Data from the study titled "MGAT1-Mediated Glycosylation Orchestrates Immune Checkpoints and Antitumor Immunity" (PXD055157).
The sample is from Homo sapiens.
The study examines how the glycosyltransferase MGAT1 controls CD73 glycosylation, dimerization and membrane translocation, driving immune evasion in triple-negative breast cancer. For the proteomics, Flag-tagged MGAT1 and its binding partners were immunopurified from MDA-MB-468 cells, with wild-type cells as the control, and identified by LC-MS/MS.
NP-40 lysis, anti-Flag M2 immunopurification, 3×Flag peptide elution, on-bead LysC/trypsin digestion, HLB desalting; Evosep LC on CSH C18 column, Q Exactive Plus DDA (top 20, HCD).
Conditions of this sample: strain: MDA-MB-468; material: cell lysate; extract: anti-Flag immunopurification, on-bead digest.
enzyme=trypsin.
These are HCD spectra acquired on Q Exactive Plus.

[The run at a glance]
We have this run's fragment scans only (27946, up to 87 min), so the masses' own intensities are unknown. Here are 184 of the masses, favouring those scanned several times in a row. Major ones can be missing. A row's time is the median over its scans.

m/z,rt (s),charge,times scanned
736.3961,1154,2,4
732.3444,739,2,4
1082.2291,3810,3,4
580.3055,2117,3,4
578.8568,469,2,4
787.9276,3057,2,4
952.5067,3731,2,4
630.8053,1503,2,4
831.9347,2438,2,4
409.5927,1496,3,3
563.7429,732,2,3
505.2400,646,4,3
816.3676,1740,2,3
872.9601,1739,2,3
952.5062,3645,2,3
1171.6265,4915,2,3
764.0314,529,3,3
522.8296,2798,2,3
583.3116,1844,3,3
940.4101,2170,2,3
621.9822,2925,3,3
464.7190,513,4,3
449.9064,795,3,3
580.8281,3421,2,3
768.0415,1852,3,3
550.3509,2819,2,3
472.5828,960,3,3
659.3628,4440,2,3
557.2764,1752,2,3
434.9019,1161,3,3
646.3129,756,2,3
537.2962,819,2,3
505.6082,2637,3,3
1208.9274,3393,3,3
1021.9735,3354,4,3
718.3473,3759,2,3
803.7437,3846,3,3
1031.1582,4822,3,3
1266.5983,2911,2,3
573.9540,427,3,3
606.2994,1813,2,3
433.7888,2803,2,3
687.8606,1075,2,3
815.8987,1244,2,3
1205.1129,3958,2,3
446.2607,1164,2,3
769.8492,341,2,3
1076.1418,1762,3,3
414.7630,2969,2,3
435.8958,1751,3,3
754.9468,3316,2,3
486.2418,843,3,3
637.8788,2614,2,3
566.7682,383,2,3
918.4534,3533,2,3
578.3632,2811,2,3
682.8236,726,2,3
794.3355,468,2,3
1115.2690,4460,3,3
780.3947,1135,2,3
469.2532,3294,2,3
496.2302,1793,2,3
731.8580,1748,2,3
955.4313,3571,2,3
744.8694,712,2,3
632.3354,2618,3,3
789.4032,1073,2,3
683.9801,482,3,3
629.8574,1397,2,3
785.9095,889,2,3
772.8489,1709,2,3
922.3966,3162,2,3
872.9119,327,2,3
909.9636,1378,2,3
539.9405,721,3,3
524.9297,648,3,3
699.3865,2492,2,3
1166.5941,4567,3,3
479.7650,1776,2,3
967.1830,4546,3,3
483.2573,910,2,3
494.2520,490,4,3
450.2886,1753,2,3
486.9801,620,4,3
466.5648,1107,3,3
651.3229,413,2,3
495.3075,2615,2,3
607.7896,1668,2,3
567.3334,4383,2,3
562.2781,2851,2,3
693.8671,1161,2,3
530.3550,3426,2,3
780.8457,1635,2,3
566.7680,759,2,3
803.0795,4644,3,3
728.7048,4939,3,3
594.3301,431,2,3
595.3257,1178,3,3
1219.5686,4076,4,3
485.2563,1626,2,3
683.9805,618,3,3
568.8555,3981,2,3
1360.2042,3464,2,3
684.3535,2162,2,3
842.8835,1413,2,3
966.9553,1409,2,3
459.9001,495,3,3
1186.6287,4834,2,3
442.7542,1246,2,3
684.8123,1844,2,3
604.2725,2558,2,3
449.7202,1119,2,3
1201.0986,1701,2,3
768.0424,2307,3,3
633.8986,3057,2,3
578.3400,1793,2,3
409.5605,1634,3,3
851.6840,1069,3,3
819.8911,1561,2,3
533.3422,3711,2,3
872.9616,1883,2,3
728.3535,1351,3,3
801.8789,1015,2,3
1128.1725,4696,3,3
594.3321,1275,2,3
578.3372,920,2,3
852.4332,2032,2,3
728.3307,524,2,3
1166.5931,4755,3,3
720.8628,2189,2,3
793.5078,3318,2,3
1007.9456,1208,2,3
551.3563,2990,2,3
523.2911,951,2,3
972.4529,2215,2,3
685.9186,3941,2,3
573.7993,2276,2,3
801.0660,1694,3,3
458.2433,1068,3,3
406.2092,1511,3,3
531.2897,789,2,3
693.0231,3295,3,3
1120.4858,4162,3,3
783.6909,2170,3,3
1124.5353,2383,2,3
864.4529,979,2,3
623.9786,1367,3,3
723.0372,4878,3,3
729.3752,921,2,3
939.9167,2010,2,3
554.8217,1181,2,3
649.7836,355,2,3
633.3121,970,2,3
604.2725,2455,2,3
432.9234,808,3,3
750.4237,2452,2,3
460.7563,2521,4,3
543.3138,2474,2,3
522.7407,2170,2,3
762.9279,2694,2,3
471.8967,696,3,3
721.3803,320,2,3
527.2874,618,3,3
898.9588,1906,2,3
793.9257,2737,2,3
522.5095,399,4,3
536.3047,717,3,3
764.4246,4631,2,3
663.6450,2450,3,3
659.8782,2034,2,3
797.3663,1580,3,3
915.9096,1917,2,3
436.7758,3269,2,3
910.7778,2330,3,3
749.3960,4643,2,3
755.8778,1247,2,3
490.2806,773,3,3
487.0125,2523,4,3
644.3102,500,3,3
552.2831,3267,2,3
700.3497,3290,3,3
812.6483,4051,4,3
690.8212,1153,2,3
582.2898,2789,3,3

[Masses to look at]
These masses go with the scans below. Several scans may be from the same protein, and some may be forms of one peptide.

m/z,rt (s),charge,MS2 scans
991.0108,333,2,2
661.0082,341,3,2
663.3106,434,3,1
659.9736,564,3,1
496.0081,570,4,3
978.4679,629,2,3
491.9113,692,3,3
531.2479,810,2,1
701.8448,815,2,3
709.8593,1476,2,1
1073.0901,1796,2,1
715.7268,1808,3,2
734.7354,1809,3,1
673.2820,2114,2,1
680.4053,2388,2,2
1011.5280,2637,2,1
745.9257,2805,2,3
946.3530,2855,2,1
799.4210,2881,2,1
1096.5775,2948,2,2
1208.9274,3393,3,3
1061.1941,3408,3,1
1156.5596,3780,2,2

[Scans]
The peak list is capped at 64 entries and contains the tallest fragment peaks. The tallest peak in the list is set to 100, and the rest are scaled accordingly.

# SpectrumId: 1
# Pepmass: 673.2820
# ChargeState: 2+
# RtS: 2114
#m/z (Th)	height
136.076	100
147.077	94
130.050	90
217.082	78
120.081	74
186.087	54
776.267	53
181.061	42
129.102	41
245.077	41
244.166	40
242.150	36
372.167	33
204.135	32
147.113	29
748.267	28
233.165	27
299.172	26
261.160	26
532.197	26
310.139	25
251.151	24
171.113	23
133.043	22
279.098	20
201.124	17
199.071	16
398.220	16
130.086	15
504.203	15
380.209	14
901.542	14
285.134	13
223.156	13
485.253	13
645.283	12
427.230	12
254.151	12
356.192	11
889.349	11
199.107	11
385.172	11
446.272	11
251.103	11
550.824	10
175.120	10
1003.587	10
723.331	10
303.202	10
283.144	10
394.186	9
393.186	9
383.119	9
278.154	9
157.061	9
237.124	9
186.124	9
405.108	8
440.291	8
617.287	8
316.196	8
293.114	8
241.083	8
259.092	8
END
Assignments:
120.08,F immonium
130.05,y1-NH3+
133.04,C(cam) immonium
136.08,Y immonium
147.08,y1+
217.08,a2+
245.08,b2+
293.11,y2-NH3+
310.14,y2+
372.17,internal SFH
398.22,internal FHI
405.11,b3+
485.25,internal SFHI
532.20,internal C[+57.0215]SFH
748.27,a6+
776.27,b6+
889.35,b7+
Peptide call: DEC[+57.0215]SFHIFYQ
Est. probability: 99%
Source protein: Myosin-14 (MYH14, Q7Z406)

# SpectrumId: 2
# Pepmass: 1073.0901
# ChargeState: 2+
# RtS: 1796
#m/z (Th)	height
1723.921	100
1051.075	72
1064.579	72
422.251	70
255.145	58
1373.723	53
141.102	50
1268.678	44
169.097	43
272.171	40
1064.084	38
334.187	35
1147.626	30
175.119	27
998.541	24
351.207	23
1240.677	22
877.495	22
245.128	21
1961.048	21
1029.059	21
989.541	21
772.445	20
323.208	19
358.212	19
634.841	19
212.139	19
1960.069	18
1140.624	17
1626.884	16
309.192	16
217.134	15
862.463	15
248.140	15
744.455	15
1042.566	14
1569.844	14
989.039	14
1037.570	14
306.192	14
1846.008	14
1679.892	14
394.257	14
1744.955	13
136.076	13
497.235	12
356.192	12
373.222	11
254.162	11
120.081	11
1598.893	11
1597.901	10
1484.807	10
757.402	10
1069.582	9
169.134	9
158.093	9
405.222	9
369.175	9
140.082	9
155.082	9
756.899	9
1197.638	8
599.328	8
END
Assignments:
120.08,F immonium
141.10,a2+
155.08,internal PG
158.09,y1-NH3+
169.10,b2+
175.12,y1+
217.13,internal PF-CO
245.13,internal PF
248.14,b3-H2O+
254.16,y2-H2O+
255.15,y2-NH3+
272.17,y2+
356.19,y3-NH3+
358.21,internal PFL
369.18,internal PEAA
373.22,y3+
394.26,a4+
405.22,b4-NH3+
422.25,b4+
497.24,internal PEAAQ
634.84,b13++
744.46,a8+
756.90,b15++
757.40,b15++ iso1
772.45,b8+
862.46,y16++
877.50,y7+
989.04,y18++
989.54,y18++ iso1
998.54,b10+
1029.06,y19-NH3++
1037.57,y19++
1064.08,precursor-H2O++
1064.58,precursor-NH3++
1069.58,b11+
1140.62,b12+
1147.63,y10+
1240.68,a13+
1268.68,b13+
1373.72,y12+
1569.84,y14+
1723.92,y16+
Peptide call: APPRPGPVPEAAQPFLFTPR
Est. probability: 99%
Source protein: Myosin-14 (MYH14, Q7Z406)

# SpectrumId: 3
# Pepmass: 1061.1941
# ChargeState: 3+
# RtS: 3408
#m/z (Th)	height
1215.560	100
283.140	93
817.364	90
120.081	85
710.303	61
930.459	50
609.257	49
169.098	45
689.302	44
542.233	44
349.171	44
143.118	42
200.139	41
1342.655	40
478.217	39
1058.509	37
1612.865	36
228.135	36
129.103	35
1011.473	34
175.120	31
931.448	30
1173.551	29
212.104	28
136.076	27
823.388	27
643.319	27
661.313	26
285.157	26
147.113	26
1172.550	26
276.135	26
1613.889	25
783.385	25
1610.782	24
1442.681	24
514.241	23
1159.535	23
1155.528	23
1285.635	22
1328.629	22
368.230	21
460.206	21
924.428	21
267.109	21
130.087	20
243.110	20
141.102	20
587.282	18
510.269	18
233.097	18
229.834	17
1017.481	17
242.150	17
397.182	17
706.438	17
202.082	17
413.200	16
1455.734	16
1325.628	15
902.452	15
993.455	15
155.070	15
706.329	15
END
Assignments:
120.08,F immonium
129.10,y1-H2O+
130.09,y1-NH3+
141.10,internal PA-CO
147.11,y1+
169.10,internal PA
200.14,internal NL-CO
212.10,internal NP
228.14,internal NL
233.10,internal TM
242.15,internal QL
243.11,internal QN
267.11,internal EH
276.14,b2+
283.14,internal NPA
285.16,internal NLG
349.17,y3+
397.18,internal NPAN
460.21,y4-H2O+
478.22,y4+
514.24,a4+
542.23,b4+
609.26,y5+
643.32,b10++
661.31,a5+
689.30,b5+
710.30,y6+
817.36,b6+
823.39,y7+
902.45,a7+
924.43,y8+
930.46,b7+
993.46,y9-H2O+
1011.47,y9+
1058.51,b8+
1155.53,b9-NH3+
1172.55,b9+
1173.55,b9+ iso1
1215.56,y11+
1285.64,b10+
1325.63,b11-NH3+
1328.63,y12+
1342.66,b11+
1442.68,y13+
1455.73,b12+
1610.78,y15+
Peptide call: FQEHFQLQNLGINPANIGFSTLTMESDK with an M+2 precursor
Est. probability: 98%
Source protein: Clathrin heavy chain 2 (CLTCL1, P53675)

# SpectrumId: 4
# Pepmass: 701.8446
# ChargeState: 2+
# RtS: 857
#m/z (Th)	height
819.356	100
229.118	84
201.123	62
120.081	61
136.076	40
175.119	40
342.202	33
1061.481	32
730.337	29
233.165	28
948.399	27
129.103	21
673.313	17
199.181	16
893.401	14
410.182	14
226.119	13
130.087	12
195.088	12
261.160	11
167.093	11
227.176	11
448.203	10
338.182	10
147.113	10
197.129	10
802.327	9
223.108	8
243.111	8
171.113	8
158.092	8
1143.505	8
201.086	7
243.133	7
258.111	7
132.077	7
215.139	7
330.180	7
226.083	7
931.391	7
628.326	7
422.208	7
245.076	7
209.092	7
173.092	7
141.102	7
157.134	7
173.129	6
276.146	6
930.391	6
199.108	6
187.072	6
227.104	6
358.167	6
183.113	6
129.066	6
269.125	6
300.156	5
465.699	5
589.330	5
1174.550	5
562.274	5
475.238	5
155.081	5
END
Assignments:
136.08,Y immonium
158.09,y1-NH3+
175.12,y1+
199.11,internal EP-CO
199.18,internal LL-CO
201.12,a2+
209.09,internal EP-H2O
215.14,internal LE-CO
227.10,internal EP
227.18,internal LL
229.12,b2+
243.13,internal LE
338.18,y2+
342.20,b3+
410.18,y6++
465.70,y7-H2O++
475.24,y3+
562.27,y4+
802.33,y6-NH3+
819.36,y6+
930.39,y7-H2O+
931.39,y7-H2O+ iso1
948.40,y7+
1061.48,y8+
Peptide call: DLLLEPC[+57.0215]SHYR
Est. probability: 99%
Source protein: Myosin-14 (MYH14, Q7Z406)

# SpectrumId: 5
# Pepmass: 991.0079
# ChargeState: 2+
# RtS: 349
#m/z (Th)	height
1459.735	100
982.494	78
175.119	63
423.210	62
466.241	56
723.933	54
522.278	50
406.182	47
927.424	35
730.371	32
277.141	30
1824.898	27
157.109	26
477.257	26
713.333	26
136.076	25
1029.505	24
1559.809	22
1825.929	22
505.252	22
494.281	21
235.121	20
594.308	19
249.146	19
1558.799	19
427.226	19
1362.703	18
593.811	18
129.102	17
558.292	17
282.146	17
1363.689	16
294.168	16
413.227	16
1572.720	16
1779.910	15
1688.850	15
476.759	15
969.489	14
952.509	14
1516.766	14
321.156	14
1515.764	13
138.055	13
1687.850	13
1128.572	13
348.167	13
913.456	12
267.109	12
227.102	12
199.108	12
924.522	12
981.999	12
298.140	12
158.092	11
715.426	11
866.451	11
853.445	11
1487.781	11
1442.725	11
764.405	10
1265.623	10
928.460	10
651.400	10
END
Assignments:
136.08,Y immonium
157.11,y1-H2O+
158.09,y1-NH3+
175.12,y1+
235.12,internal PH
267.11,internal HE
277.14,b2-NH3+
294.17,b2+
321.16,y2-NH3+
406.18,b3-NH3+
423.21,b3+
466.24,y4+
476.76,b8++
494.28,a4+
505.25,b4-NH3+
522.28,b4+
558.29,b9++
593.81,b10++
594.31,internal PPHVY
730.37,y13++
853.45,b7+
924.52,a8+
952.51,b8+
982.00,precursor-H2O++
982.49,precursor-NH3++
1029.51,y9+
1128.57,y10+
1265.62,y11+
1459.74,y13+
1487.78,a13+
1515.76,b13+
1516.77,b13+ iso1
1558.80,y14+
1559.81,y14+ iso1
1687.85,y15+
1688.85,y15+ iso1
1824.90,y16+
Peptide call: RHEVPPHVYAVTEGAYR
Est. probability: 99%
Source protein: Myosin-14 (MYH14, Q7Z406)

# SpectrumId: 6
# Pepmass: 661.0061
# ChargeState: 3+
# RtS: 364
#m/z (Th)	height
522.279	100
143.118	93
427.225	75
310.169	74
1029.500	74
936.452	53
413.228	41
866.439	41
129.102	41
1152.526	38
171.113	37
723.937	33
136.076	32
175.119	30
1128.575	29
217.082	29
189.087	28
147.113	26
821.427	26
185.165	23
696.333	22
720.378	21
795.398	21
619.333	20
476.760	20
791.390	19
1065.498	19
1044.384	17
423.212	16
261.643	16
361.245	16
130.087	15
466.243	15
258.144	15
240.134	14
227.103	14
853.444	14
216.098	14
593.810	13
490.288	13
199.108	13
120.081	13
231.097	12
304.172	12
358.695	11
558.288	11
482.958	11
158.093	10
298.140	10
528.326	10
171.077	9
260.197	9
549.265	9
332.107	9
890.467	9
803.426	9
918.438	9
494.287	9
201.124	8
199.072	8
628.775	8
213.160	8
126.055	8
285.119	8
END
Same neutral mass as scan 5, at another charge and at about the same time. The peaks in common include scan 5's b7+, b8++, b9++, b10++, y1+, y4+, y9+ and y10+.
Assignments:
136.08,Y immonium
158.09,y1-NH3+
175.12,y1+
201.12,internal VT
231.10,internal TE
261.64,b4++
310.17,b5++
358.70,b6++
423.21,b3+
427.23,b7++
466.24,y4+
476.76,b8++
494.29,a4+
522.28,b4+
558.29,b9++
593.81,b10++
619.33,b5+
696.33,y6+
795.40,y7+
853.44,b7+
866.44,y8+
1029.50,y9+
1128.58,y10+
Peptide call: RHEVPPHVYAVTEGAYR
Est. probability: 99%
Source protein: Myosin-14 (MYH14, Q7Z406)
Probably mixed in: GLSEDTTEETLK (2+), giving y1+ 147.11, b2+ 171.11, b3+ 258.14, y2+ 260.20, y3+ 361.25, y4+ 490.29, y6+ 720.38, y7+ 821.43, y8+ 936.45, y9+ 1065.50, y10+ 1152.53

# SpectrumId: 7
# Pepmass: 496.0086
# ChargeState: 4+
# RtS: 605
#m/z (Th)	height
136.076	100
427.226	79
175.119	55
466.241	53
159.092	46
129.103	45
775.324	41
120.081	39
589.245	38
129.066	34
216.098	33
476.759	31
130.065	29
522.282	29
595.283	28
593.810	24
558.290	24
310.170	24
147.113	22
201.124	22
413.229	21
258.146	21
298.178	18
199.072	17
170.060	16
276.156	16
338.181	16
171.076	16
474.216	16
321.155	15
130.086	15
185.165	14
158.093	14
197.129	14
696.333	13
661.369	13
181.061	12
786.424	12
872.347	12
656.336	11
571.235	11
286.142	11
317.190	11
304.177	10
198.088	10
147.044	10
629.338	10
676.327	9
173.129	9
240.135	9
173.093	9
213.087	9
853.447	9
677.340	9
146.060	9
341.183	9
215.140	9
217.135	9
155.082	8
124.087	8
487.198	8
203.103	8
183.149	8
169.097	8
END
Same neutral mass as scan 5, in a different charge state, but 4 min later. Shared peaks include that scan's b4+, b7+, b8++, b9++, b10++, y1+ and y4+.
Assignments:
129.07,internal GA
136.08,Y immonium
158.09,y1-NH3+
173.13,internal VT-CO
175.12,y1+
197.13,internal VP
201.12,internal VT
203.10,b3-H2O++
276.16,b2-H2O+
310.17,b5++
321.16,y2-NH3+
338.18,y2+
427.23,b7++
466.24,y4+
476.76,b8++
522.28,b4+
558.29,b9++
593.81,b10++
595.28,y5+
696.33,y6+
853.45,b7+
Peptide call: RHEVPPHVYAVTEGAYR
Est. probability: 99%
Source protein: Myosin-14 (MYH14, Q7Z406)

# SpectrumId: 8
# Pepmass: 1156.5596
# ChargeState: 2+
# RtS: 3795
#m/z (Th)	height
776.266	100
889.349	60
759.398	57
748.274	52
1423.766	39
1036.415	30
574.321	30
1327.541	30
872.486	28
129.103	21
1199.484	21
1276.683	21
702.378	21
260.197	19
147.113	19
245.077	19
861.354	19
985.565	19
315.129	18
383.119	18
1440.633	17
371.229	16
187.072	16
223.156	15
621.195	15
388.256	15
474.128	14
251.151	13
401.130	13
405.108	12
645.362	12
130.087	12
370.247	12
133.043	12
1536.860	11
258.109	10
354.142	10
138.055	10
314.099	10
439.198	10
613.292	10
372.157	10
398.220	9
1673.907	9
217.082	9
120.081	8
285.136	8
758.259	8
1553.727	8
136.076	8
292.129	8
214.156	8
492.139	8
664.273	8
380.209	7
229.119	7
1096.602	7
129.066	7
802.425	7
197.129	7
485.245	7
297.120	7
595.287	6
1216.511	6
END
Against scan 1, the neutral mass is about 966.56 Da heavier. Shared peaks include that scan's b2+, b3+, b6+ and b7+. Moved by the same mass: that scan's y2+ to 1276.68 (y12+ here).
Assignments:
120.08,F immonium
129.07,internal GA
129.10,y1-H2O+
130.09,y1-NH3+
133.04,C(cam) immonium
136.08,Y immonium
147.11,y1+
187.07,internal GE
217.08,a2+
223.16,internal HI-CO
245.08,b2+
251.15,internal HI
258.11,internal EQ
260.20,y2+
285.14,internal FH
292.13,internal YQ
297.12,internal GEQ-H2O
315.13,internal GEQ
370.25,y3-H2O+
371.23,y3-NH3+
388.26,y3+
398.22,internal FHI
405.11,b3+
439.20,internal FYQ
474.13,b4-H2O+
492.14,b4+
574.32,y5+
621.20,b5-H2O+
645.36,y6+
664.27,b10++
702.38,y7+
748.27,a6+
758.26,b6-H2O+
759.40,y8+
776.27,b6+
861.35,a7+
872.49,y9+
889.35,b7+
985.57,y10+
1036.42,b8+
1096.60,y11-NH3+
1199.48,b9+
1276.68,y12+
1327.54,b10+
1423.77,y13+
1440.63,b11+
1536.86,y14+
1553.73,b12+
1673.91,y15+
Peptide call: DEC[+57.0215]SFHIFYQLLGGAGEQLK
Est. probability: 99%
Source protein: Myosin-14 (MYH14, Q7Z406)

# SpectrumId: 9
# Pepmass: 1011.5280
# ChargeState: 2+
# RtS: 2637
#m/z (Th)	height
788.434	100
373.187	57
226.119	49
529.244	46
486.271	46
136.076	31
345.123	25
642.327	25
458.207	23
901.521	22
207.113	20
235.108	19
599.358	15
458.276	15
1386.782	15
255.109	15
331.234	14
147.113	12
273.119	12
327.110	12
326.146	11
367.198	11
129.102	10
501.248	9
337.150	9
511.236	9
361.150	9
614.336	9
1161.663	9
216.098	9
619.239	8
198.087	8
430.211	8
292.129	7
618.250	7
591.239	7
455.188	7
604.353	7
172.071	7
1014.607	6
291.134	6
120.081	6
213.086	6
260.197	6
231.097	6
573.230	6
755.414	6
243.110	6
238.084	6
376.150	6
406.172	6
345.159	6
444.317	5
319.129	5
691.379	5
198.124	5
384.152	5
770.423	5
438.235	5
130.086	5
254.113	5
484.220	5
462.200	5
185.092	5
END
Assignments:
120.08,F immonium
129.10,y1-H2O+
130.09,y1-NH3+
136.08,Y immonium
147.11,y1+
207.11,a2+
235.11,b2+
243.11,internal AGN
255.11,internal GNT-H2O
260.20,y2+
273.12,internal GNT
292.13,b3+
327.11,internal PSC[+57.0215]-H2O
331.23,y3+
345.12,internal PSC[+57.0215]
345.16,internal C[+57.0215]IA
373.19,internal PQF
406.17,b4+
444.32,y4+
458.21,internal IPSC[+57.0215]
486.27,internal PQFI
529.24,internal PSC[+57.0215]IA
599.36,internal PQFII
604.35,y5+
618.25,b6-H2O+
619.24,b6-NH3+
642.33,internal PSC[+57.0215]IAI
691.38,y6+
770.42,y7-H2O+
788.43,y7+
901.52,y8+
1014.61,y9+
1161.66,y10+
1386.78,y12+
Peptide call: YAGNTEPQFIIPSC[+57.0215]IAIK
Est. probability: 99%
Source protein: Actin-related protein 3 (ACTR3, P61158)

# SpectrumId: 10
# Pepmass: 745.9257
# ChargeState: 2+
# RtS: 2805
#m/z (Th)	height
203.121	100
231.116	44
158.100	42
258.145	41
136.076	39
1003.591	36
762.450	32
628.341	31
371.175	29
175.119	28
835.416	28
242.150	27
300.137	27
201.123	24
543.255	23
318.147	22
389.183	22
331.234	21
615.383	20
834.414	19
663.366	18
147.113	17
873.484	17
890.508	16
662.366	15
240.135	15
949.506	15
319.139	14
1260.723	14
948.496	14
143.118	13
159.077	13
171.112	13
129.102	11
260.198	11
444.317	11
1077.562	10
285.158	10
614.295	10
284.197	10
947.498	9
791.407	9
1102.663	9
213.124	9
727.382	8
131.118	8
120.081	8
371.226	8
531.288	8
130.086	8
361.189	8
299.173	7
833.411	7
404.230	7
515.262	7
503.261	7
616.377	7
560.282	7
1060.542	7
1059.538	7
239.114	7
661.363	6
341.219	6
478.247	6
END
Assignments:
120.08,F immonium
129.10,y1-H2O+
130.09,y1-NH3+
143.12,internal AV-CO
147.11,y1+
159.08,internal SA
171.11,internal AV
203.12,a2+
231.12,b2+
240.14,internal VSA-H2O
242.15,internal LQ
258.15,internal VSA
260.20,y2+
284.20,internal AVL
285.16,internal GNI
299.17,internal NIA
300.14,b3-H2O+
318.15,b3+
319.14,internal FGN
331.23,y3+
341.22,internal VLQ
361.19,a4+
371.18,b4-H2O+
371.23,internal SAVL
389.18,b4+
444.32,y4+
615.38,y6+
762.45,y7+
873.48,y8-NH3+
890.51,y8+
1003.59,y9+
1102.66,y10+
1260.72,y12+
Peptide call: MVSAVLQFGNIALK
Est. probability: 99%
Source protein: Myosin-14 (MYH14, Q7Z406)

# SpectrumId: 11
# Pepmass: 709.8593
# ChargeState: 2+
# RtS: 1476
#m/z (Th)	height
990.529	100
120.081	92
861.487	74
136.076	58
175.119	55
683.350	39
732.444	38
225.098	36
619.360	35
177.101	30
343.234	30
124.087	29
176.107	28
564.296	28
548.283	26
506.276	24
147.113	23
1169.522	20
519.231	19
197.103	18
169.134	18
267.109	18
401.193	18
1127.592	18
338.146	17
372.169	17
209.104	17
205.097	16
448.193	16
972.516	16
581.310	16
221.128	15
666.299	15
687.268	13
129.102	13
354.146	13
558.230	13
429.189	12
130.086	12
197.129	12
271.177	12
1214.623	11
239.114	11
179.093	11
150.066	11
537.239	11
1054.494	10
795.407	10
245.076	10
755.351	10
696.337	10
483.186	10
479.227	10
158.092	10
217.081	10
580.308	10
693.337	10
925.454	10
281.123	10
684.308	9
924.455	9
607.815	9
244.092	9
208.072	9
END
Assignments:
120.08,F immonium
158.09,y1-NH3+
175.12,y1+
177.10,a2+
197.10,internal SH-CO
205.10,b2+
225.10,internal SH
239.11,internal HE-CO
267.11,internal HE
271.18,y2-NH3+
372.17,internal FSH
401.19,a4+
429.19,b4+
483.19,internal SHEE
506.28,y4+
558.23,b5+
564.30,y9++
607.82,y10++
619.36,y5+
687.27,b6+
732.44,y6+
861.49,y7+
972.52,y8-H2O+
990.53,y8+
1127.59,y9+
1214.62,y10+
Peptide call: GFSHEEIISMLR
Est. probability: 99%
Source protein: Myosin-14 (MYH14, Q7Z406)

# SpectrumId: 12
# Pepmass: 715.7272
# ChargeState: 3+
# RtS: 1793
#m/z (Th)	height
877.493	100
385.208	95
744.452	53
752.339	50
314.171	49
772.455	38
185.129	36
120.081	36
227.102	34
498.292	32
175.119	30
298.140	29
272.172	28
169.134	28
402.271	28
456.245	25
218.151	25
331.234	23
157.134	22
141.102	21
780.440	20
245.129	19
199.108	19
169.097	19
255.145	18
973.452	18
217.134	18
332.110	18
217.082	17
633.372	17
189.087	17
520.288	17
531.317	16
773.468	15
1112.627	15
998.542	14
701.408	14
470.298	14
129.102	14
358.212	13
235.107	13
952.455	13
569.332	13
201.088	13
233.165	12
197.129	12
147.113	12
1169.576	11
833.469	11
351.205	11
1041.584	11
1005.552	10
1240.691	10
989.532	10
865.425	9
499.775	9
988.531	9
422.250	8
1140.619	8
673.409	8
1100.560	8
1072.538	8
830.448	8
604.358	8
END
The same neutral mass as scan 2, at another charge and at about the same time. Shared peaks include scan 2's b2+, b4+, b10+, b12+, y1+, y2+ and y7+.
Assignments:
120.08,F immonium
141.10,a2+
169.10,b2+
175.12,y1+
255.15,y2-NH3+
272.17,y2+
298.14,internal PEA
351.21,internal PGPV
358.21,internal PFL
422.25,b4+
499.78,b10++
520.29,y4+
604.36,internal PRPGPV
633.37,y5+
780.44,y6+
877.49,y7+
988.53,y8-NH3+
989.53,y8-NH3+ iso1
998.54,b10+
1005.55,y8+
1112.63,a12+
1140.62,b12+
Peptide call: APPRPGPVPEAAQPFLFTPR
Est. probability: 99%
Source protein: Myosin-14 (MYH14, Q7Z406)

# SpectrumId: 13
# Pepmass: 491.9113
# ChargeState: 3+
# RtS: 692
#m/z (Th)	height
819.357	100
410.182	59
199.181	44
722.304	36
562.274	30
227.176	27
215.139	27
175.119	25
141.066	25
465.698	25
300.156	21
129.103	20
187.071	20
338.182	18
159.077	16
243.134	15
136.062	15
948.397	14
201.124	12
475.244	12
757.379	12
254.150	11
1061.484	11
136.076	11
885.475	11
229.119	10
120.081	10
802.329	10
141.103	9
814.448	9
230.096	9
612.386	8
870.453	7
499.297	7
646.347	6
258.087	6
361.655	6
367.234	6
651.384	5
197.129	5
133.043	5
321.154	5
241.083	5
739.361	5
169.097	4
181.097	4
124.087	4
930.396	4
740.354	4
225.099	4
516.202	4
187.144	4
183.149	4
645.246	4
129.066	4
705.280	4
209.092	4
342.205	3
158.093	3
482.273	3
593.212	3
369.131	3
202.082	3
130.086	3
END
Relative to scan 4, the neutral mass is about 71.04 Da heavier. Recurring here: scan 4's y1+, y2+, y3+, y4+, y6+, y6++, y7+ and y8+. Moved by the same mass: scan 4's b2+ to 300.16 (b3+ here).
Assignments:
133.04,C(cam) immonium
136.08,Y immonium
158.09,y1-NH3+
159.08,a2+
175.12,y1+
187.07,b2+
199.18,internal LL-CO
201.12,internal DL-CO
215.14,internal LE-CO
225.10,internal SH
227.18,internal LL
229.12,internal DL
243.13,internal LE
300.16,b3+
321.15,y2-NH3+
338.18,y2+
342.21,internal DLL
361.66,y5++
410.18,y6++
465.70,y7-H2O++
475.24,y3+
562.27,y4+
645.25,internal PC[+57.0215]SHY
705.28,y5-NH3+
722.30,y5+
802.33,y6-NH3+
819.36,y6+
930.40,y7-H2O+
948.40,y7+
1061.48,y8+
Peptide call: ADLLLEPC[+57.0215]SHYR
Est. probability: 99%
Source protein: Myosin-14 (MYH14, Q7Z406)

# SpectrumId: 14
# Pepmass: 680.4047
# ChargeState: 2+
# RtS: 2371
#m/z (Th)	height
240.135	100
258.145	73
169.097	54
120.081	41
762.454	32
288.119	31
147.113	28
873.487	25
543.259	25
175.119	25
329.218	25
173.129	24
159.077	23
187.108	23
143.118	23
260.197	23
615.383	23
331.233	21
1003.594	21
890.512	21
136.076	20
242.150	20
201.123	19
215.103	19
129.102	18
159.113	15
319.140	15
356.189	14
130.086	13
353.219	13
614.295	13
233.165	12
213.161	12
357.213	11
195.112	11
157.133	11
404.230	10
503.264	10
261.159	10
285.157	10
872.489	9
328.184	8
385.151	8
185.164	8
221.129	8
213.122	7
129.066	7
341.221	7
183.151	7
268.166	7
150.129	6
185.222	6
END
Relative to scan 10, the neutral mass is about 131.04 Da lighter. Shared peaks include that scan's y1+, y2+, y3+, y6+, y7+, y8+ and y9+. Shifted by that mass: scan 10's b3+ to 187.11 (b2+ here), b4+ to 258.15 (b3+ here).
Assignments:
120.08,F immonium
129.10,y1-H2O+
130.09,y1-NH3+
147.11,y1+
159.08,internal SA
159.11,a2+
169.10,b2-H2O+
185.16,internal VL-CO
187.11,b2+
213.16,internal VL
240.14,b3-H2O+
242.15,internal LQ
258.15,b3+
260.20,y2+
285.16,internal GNI
319.14,internal FGN
329.22,a4+
331.23,y3+
341.22,internal VLQ
357.21,b4+
615.38,y6+
762.45,y7+
873.49,y8-NH3+
890.51,y8+
1003.59,y9+
Peptide call: VSAVLQFGNIALK
Est. probability: 99%
Source protein: Myosin-14 (MYH14, Q7Z406)

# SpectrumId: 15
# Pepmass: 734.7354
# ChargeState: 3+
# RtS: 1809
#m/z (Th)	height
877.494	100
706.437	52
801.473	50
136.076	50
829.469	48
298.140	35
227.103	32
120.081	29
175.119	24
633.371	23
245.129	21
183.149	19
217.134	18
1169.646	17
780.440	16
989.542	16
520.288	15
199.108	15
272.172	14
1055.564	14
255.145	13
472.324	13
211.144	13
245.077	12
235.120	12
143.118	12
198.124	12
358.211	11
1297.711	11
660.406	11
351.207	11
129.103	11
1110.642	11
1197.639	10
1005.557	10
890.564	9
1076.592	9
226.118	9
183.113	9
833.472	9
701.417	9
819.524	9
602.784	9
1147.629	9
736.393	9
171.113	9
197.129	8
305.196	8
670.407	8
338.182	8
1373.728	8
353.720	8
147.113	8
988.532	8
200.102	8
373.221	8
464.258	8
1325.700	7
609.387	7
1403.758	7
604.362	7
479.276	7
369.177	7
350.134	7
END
Against scan 2, this peptide measures about 57.02 Da heavier. Shared peaks include scan 2's y1+, y2+, y3+, y7+, y10+ and y12+. Shifted by that mass: that scan's b2+ to 226.12, b4+ to 479.28, b8+ to 829.47, b10+ to 1055.56, b12+ to 1197.64.
Assignments:
120.08,F immonium
175.12,y1+
198.12,a2+
226.12,b2+
255.15,y2-NH3+
272.17,y2+
298.14,internal PEA
358.21,internal PFL
369.18,internal PEAA
373.22,y3+
479.28,b4+
520.29,y4+
633.37,y5+
780.44,y6+
801.47,a8+
829.47,b8+
877.49,y7+
988.53,y8-NH3+
1005.56,y8+
1055.56,b10+
1076.59,y9+
1147.63,y10+
1169.65,a12+
1197.64,b12+
1297.71,a13+
1325.70,b13+
1373.73,y12+
Peptide call: [+57.0215]-APPRPGPVPEAAQPFLFTPR
Est. probability: 70%
Source protein: Myosin-14 (MYH14, Q7Z406), if the peptide is right

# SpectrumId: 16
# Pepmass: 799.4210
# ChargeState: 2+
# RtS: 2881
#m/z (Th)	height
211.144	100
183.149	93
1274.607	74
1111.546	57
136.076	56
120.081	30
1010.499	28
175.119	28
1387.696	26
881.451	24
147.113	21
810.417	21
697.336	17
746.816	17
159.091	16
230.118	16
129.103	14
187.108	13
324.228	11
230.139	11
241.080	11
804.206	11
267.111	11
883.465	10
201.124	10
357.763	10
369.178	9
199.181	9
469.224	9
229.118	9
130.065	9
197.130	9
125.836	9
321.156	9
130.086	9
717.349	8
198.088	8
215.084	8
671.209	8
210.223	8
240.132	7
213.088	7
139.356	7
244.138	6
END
Assignments:
136.08,Y immonium
175.12,y1+
183.15,a2+
201.12,internal VE-CO
211.14,b2+
229.12,internal VE
321.16,y2-NH3+
324.23,b3+
469.22,y3+
697.34,y5+
810.42,y6+
881.45,y7+
1010.50,y8+
1111.55,y9+
1274.61,y10+
1387.70,y11+
Peptide call: LPIYTEAIVEMYR
Est. probability: 99%
Source protein: Myosin-14 (MYH14, Q7Z406)

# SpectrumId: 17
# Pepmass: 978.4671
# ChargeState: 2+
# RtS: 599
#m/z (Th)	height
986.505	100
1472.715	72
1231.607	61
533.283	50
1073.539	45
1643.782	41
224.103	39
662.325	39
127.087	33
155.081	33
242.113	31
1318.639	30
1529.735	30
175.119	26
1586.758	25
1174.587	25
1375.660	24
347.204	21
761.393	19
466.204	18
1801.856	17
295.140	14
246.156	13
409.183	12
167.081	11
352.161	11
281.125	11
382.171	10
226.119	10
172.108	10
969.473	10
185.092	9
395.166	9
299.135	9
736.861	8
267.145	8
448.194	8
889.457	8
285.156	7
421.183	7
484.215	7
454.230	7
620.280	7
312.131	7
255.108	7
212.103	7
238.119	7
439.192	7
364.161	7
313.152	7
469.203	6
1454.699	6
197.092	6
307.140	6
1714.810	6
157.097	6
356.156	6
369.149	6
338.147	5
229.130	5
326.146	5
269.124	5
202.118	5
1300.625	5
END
Assignments:
127.09,a2+
155.08,b2+
157.10,internal PS-CO
167.08,internal PS-H2O
175.12,y1+
185.09,internal PS
212.10,internal GGP
224.10,b3-H2O+
226.12,internal PQ
229.13,y2-NH3+
242.11,b3+
246.16,y2+
269.12,internal GGGP
285.16,a4+
295.14,b4-H2O+
299.14,internal GPGS
313.15,b4+
347.20,y3+
352.16,b5-H2O+
409.18,b6-H2O+
454.23,internal PQVE
466.20,b7-H2O+
484.22,b7+
533.28,y4+
620.28,b9-H2O+
662.33,y5+
736.86,y14++
761.39,y6+
889.46,y7+
986.51,y8+
1073.54,y9+
1174.59,y10+
1231.61,y11+
1300.63,y12-H2O+
1318.64,y12+
1375.66,y13+
1454.70,y14-H2O+
1472.72,y14+
1529.74,y15+
1586.76,y16+
1643.78,y17+
1714.81,y18+
1801.86,y19+
Peptide call: GPSAGGGPGSGTSPQVEWTAR
Est. probability: 99%
Source protein: Myosin-14 (MYH14, Q7Z406)

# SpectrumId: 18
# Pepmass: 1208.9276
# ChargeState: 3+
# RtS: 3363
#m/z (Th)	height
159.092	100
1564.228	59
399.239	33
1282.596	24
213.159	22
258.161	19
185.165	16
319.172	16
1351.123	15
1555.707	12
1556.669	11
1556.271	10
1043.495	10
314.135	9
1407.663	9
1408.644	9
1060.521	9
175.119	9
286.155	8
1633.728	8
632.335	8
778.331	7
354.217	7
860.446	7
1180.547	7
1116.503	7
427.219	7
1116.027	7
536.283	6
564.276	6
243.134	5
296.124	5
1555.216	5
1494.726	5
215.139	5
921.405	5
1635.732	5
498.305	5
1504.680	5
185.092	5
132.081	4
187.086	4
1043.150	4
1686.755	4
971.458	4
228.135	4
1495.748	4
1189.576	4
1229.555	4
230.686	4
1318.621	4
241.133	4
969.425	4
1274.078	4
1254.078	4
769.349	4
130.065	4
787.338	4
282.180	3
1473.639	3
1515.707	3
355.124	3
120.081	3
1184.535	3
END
Assignments:
120.08,F immonium
159.09,W immonium
175.12,y1+
185.09,internal PS
185.17,a2+
213.16,b2+
215.14,internal EL-CO
243.13,internal EL
258.16,internal VW-CO
286.16,internal VW
296.12,internal PSE-H2O
314.14,internal PSE
319.17,y3+
399.24,b3+
427.22,internal PSEL
498.31,b4+
564.28,internal PSELH
632.34,y6+
860.45,y8+
1043.50,y10-NH3+
1060.52,y10+
1116.03,y21++
1180.55,y22++
1189.58,y11+
1254.08,y23++
1274.08,y24-NH3++
1282.60,y24++
1318.62,y12+
1351.12,y25++
1407.66,y26++
1504.68,y14+
1515.71,y28++
1555.22,y29-H2O++
1555.71,y29-NH3++
1564.23,y29++
1633.73,y15+
Peptide call: LVWVPSELHGFEAAALRDEGEEEAEVELAESGR
Est. probability: 99%
Source protein: Myosin-14 (MYH14, Q7Z406)

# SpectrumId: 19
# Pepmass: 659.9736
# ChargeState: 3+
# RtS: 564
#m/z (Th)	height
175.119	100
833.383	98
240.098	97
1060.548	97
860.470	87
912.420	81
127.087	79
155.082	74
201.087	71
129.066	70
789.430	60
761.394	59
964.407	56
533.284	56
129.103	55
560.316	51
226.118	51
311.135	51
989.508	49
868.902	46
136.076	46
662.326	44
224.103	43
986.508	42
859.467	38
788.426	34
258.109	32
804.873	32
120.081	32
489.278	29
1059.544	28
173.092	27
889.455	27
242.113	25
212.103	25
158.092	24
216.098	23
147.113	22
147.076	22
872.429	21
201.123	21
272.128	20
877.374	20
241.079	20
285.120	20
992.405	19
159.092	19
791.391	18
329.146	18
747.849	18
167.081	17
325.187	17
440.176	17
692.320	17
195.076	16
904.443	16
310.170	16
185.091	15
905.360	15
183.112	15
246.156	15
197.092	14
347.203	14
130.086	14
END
Assignments: none
Peptide call: unidentified

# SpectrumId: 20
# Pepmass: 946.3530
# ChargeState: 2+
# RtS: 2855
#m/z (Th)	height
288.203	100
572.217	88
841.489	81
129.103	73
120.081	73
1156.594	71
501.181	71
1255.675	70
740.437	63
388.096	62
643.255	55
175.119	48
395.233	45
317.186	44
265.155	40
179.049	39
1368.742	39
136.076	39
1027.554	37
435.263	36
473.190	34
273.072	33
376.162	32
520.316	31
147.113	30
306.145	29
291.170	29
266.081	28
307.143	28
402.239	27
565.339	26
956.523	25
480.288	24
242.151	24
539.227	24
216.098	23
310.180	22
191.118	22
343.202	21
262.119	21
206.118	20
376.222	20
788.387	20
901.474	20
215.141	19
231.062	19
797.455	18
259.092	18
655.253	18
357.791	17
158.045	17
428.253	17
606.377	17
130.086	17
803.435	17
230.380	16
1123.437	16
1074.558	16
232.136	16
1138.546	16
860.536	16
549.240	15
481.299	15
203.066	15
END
Assignments: none
Peptide call: no confident match

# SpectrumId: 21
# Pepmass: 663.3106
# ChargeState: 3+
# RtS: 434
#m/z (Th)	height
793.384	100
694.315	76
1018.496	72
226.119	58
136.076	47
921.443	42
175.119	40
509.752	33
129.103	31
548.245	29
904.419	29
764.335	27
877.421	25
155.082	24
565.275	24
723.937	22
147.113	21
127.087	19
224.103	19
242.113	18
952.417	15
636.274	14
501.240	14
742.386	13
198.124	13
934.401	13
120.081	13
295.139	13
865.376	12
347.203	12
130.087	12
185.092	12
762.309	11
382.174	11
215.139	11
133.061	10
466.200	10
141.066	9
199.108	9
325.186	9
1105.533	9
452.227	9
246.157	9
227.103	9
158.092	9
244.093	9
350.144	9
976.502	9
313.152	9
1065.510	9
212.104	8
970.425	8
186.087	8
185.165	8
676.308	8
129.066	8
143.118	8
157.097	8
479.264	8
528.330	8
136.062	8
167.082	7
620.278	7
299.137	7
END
Against scan 17, this peptide measures about 31.99 Da heavier. Recurring here: that scan's b2+, b3+, b4+, y1+, y2+ and y3+. Moved by the same mass: that scan's y4+ to 565.28, y5+ to 694.32, y6+ to 793.38, y7+ to 921.44, y8+ to 1018.50.
Assignments:
127.09,a2+
129.07,internal AG
155.08,b2+
157.10,internal PS-CO
158.09,y1-NH3+
167.08,internal PS-H2O
175.12,y1+
185.09,internal PS
186.09,internal AGG
198.12,internal PQ-CO
212.10,internal GGP
224.10,b3-H2O+
226.12,internal PQ
242.11,b3+
246.16,y2+
295.14,b4-H2O+
299.14,internal GPGS
313.15,b4+
325.19,internal PQV
347.20,y3+
501.24,y8-NH3++
509.75,y8++
548.25,y4-NH3+
565.28,y4+
620.28,b9-H2O+
676.31,y5-H2O+
694.32,y5+
764.34,b11-H2O+
793.38,y6+
865.38,b12-H2O+
904.42,y7-NH3+
921.44,y7+
952.42,b13-H2O+
970.43,b13+
1018.50,y8+
1105.53,y9+
Peptide call: GPSAGGGPGSGTSPQVEW[+31.9898]TAR
Est. probability: 90%
Source protein: Myosin-14 (MYH14, Q7Z406)

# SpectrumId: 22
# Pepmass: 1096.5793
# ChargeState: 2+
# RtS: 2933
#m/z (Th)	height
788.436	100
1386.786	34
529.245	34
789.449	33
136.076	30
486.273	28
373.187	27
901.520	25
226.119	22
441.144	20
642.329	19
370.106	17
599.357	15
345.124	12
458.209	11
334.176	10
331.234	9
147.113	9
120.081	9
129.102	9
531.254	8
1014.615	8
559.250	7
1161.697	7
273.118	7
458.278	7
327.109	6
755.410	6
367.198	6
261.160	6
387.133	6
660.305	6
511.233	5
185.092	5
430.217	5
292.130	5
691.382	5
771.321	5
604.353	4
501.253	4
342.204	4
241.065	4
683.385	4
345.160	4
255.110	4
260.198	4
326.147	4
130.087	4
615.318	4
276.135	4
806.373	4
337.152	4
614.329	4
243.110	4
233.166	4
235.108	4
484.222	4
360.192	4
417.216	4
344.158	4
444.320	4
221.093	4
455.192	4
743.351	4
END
Relative to scan 9, this peptide measures about 170.10 Da heavier. Recurring here: that scan's y3+, y4+, y5+, y6+, y7+, y8+, y9+ and y12+.
Assignments:
120.08,F immonium
129.10,y1-H2O+
130.09,y1-NH3+
136.08,Y immonium
147.11,y1+
243.11,internal AGN
255.11,internal GNT-H2O
260.20,y2+
273.12,internal GNT
292.13,internal GYA
331.23,y3+
334.18,b3+
344.16,internal AGNT
345.12,internal PSC[+57.0215]
345.16,internal C[+57.0215]IA
373.19,internal PQF
444.32,y4+
458.21,internal IPSC[+57.0215]
486.27,internal PQFI
529.25,internal PSC[+57.0215]IA
559.25,b6-NH3+
599.36,internal PQFII
604.35,y5+
642.33,internal PSC[+57.0215]IAI
660.31,b7-NH3+
691.38,y6+
788.44,y7+
806.37,b8+
901.52,y8+
1014.62,y9+
1386.79,y12+
Peptide call: LGYAGNTEPQFIIPSC[+57.0215]IAIK
Est. probability: 99%
Source protein: Actin-related protein 3 (ACTR3, P61158)

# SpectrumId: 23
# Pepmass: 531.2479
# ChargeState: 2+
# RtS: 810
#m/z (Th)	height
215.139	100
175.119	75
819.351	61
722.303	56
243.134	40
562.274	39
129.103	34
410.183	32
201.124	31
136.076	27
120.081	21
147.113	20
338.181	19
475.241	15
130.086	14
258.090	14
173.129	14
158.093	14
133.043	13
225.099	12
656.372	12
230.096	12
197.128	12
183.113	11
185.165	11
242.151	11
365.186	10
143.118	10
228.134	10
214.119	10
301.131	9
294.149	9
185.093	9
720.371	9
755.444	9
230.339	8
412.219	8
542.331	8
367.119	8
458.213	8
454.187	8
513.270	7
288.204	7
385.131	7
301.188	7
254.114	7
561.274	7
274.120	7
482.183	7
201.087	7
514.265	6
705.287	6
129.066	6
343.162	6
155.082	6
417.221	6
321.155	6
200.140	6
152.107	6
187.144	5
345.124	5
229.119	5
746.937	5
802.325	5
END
Compared with scan 4, the neutral mass is about 341.19 Da lighter. The peaks in common include scan 4's y1+, y2+, y3+, y4+, y6+ and y6++.
Assignments:
133.04,C(cam) immonium
136.08,Y immonium
158.09,y1-NH3+
175.12,y1+
215.14,a2+
225.10,internal SH
230.10,internal PC[+57.0215]-CO
243.13,b2+
258.09,internal PC[+57.0215]
301.13,internal HY
321.16,y2-NH3+
338.18,y2+
345.12,internal PC[+57.0215]S
367.12,internal C[+57.0215]SH-H2O
385.13,internal C[+57.0215]SH
410.18,y6++
458.21,y3-NH3+
475.24,y3+
482.18,internal PC[+57.0215]SH
562.27,y4+
705.29,y5-NH3+
722.30,y5+
802.33,y6-NH3+
819.35,y6+
Peptide call: LEPC[+57.0215]SHYR
Est. probability: 99%
Source protein: Myosin-14 (MYH14, Q7Z406)

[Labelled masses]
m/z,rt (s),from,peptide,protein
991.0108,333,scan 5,RHEVPPHVYAVTEGAYR,MYH14
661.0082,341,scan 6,RHEVPPHVYAVTEGAYR,MYH14
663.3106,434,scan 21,GPSAGGGPGSGTSPQVEW[+31.9898]TAR,MYH14
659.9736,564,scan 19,unknown,-
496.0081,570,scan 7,RHEVPPHVYAVTEGAYR,MYH14
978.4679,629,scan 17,GPSAGGGPGSGTSPQVEWTAR,MYH14
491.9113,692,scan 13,ADLLLEPC[+57.0215]SHYR,MYH14
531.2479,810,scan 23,LEPC[+57.0215]SHYR,MYH14
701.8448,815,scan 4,DLLLEPC[+57.0215]SHYR,MYH14
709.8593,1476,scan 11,GFSHEEIISMLR,MYH14
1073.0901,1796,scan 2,APPRPGPVPEAAQPFLFTPR,MYH14
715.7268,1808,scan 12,APPRPGPVPEAAQPFLFTPR,MYH14
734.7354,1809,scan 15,[+57.0215]-APPRPGPVPEAAQPFLFTPR (uncertain),"MYH14, if the peptide is right"
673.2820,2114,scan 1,DEC[+57.0215]SFHIFYQ,MYH14
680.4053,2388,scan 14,VSAVLQFGNIALK,MYH14
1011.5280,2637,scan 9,YAGNTEPQFIIPSC[+57.0215]IAIK,ACTR3
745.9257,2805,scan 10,MVSAVLQFGNIALK,MYH14
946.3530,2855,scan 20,unknown,-
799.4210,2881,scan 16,LPIYTEAIVEMYR,MYH14
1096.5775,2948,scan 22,LGYAGNTEPQFIIPSC[+57.0215]IAIK,ACTR3
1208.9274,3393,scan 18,LVWVPSELHGFEAAALRDEGEEEAEVELAESGR,MYH14
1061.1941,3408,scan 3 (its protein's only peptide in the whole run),FQEHFQLQNLGINPANIGFSTLTMESDK with an M+2 precursor,CLTCL1 (rests on one peptide)
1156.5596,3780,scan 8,DEC[+57.0215]SFHIFYQLLGGAGEQLK,MYH14

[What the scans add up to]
- Scans 1, 2, 4, 5, 6, 7, 8, 10, 11, 12, 13, 14, 16, 17, 18, 21 and 23: 13 peptides of Myosin-14 (MYH14, Q7Z406). These scans cover residues 13-53, 55-87, 151-163, 167-183, 297-328 and 356-381 of its 1995 residues. Scan 15 may belong here too.
- Scans 9 and 22: 2 peptides of Actin-related protein 3 (ACTR3, P61158). These scans cover residues 19-38 of its 418 residues.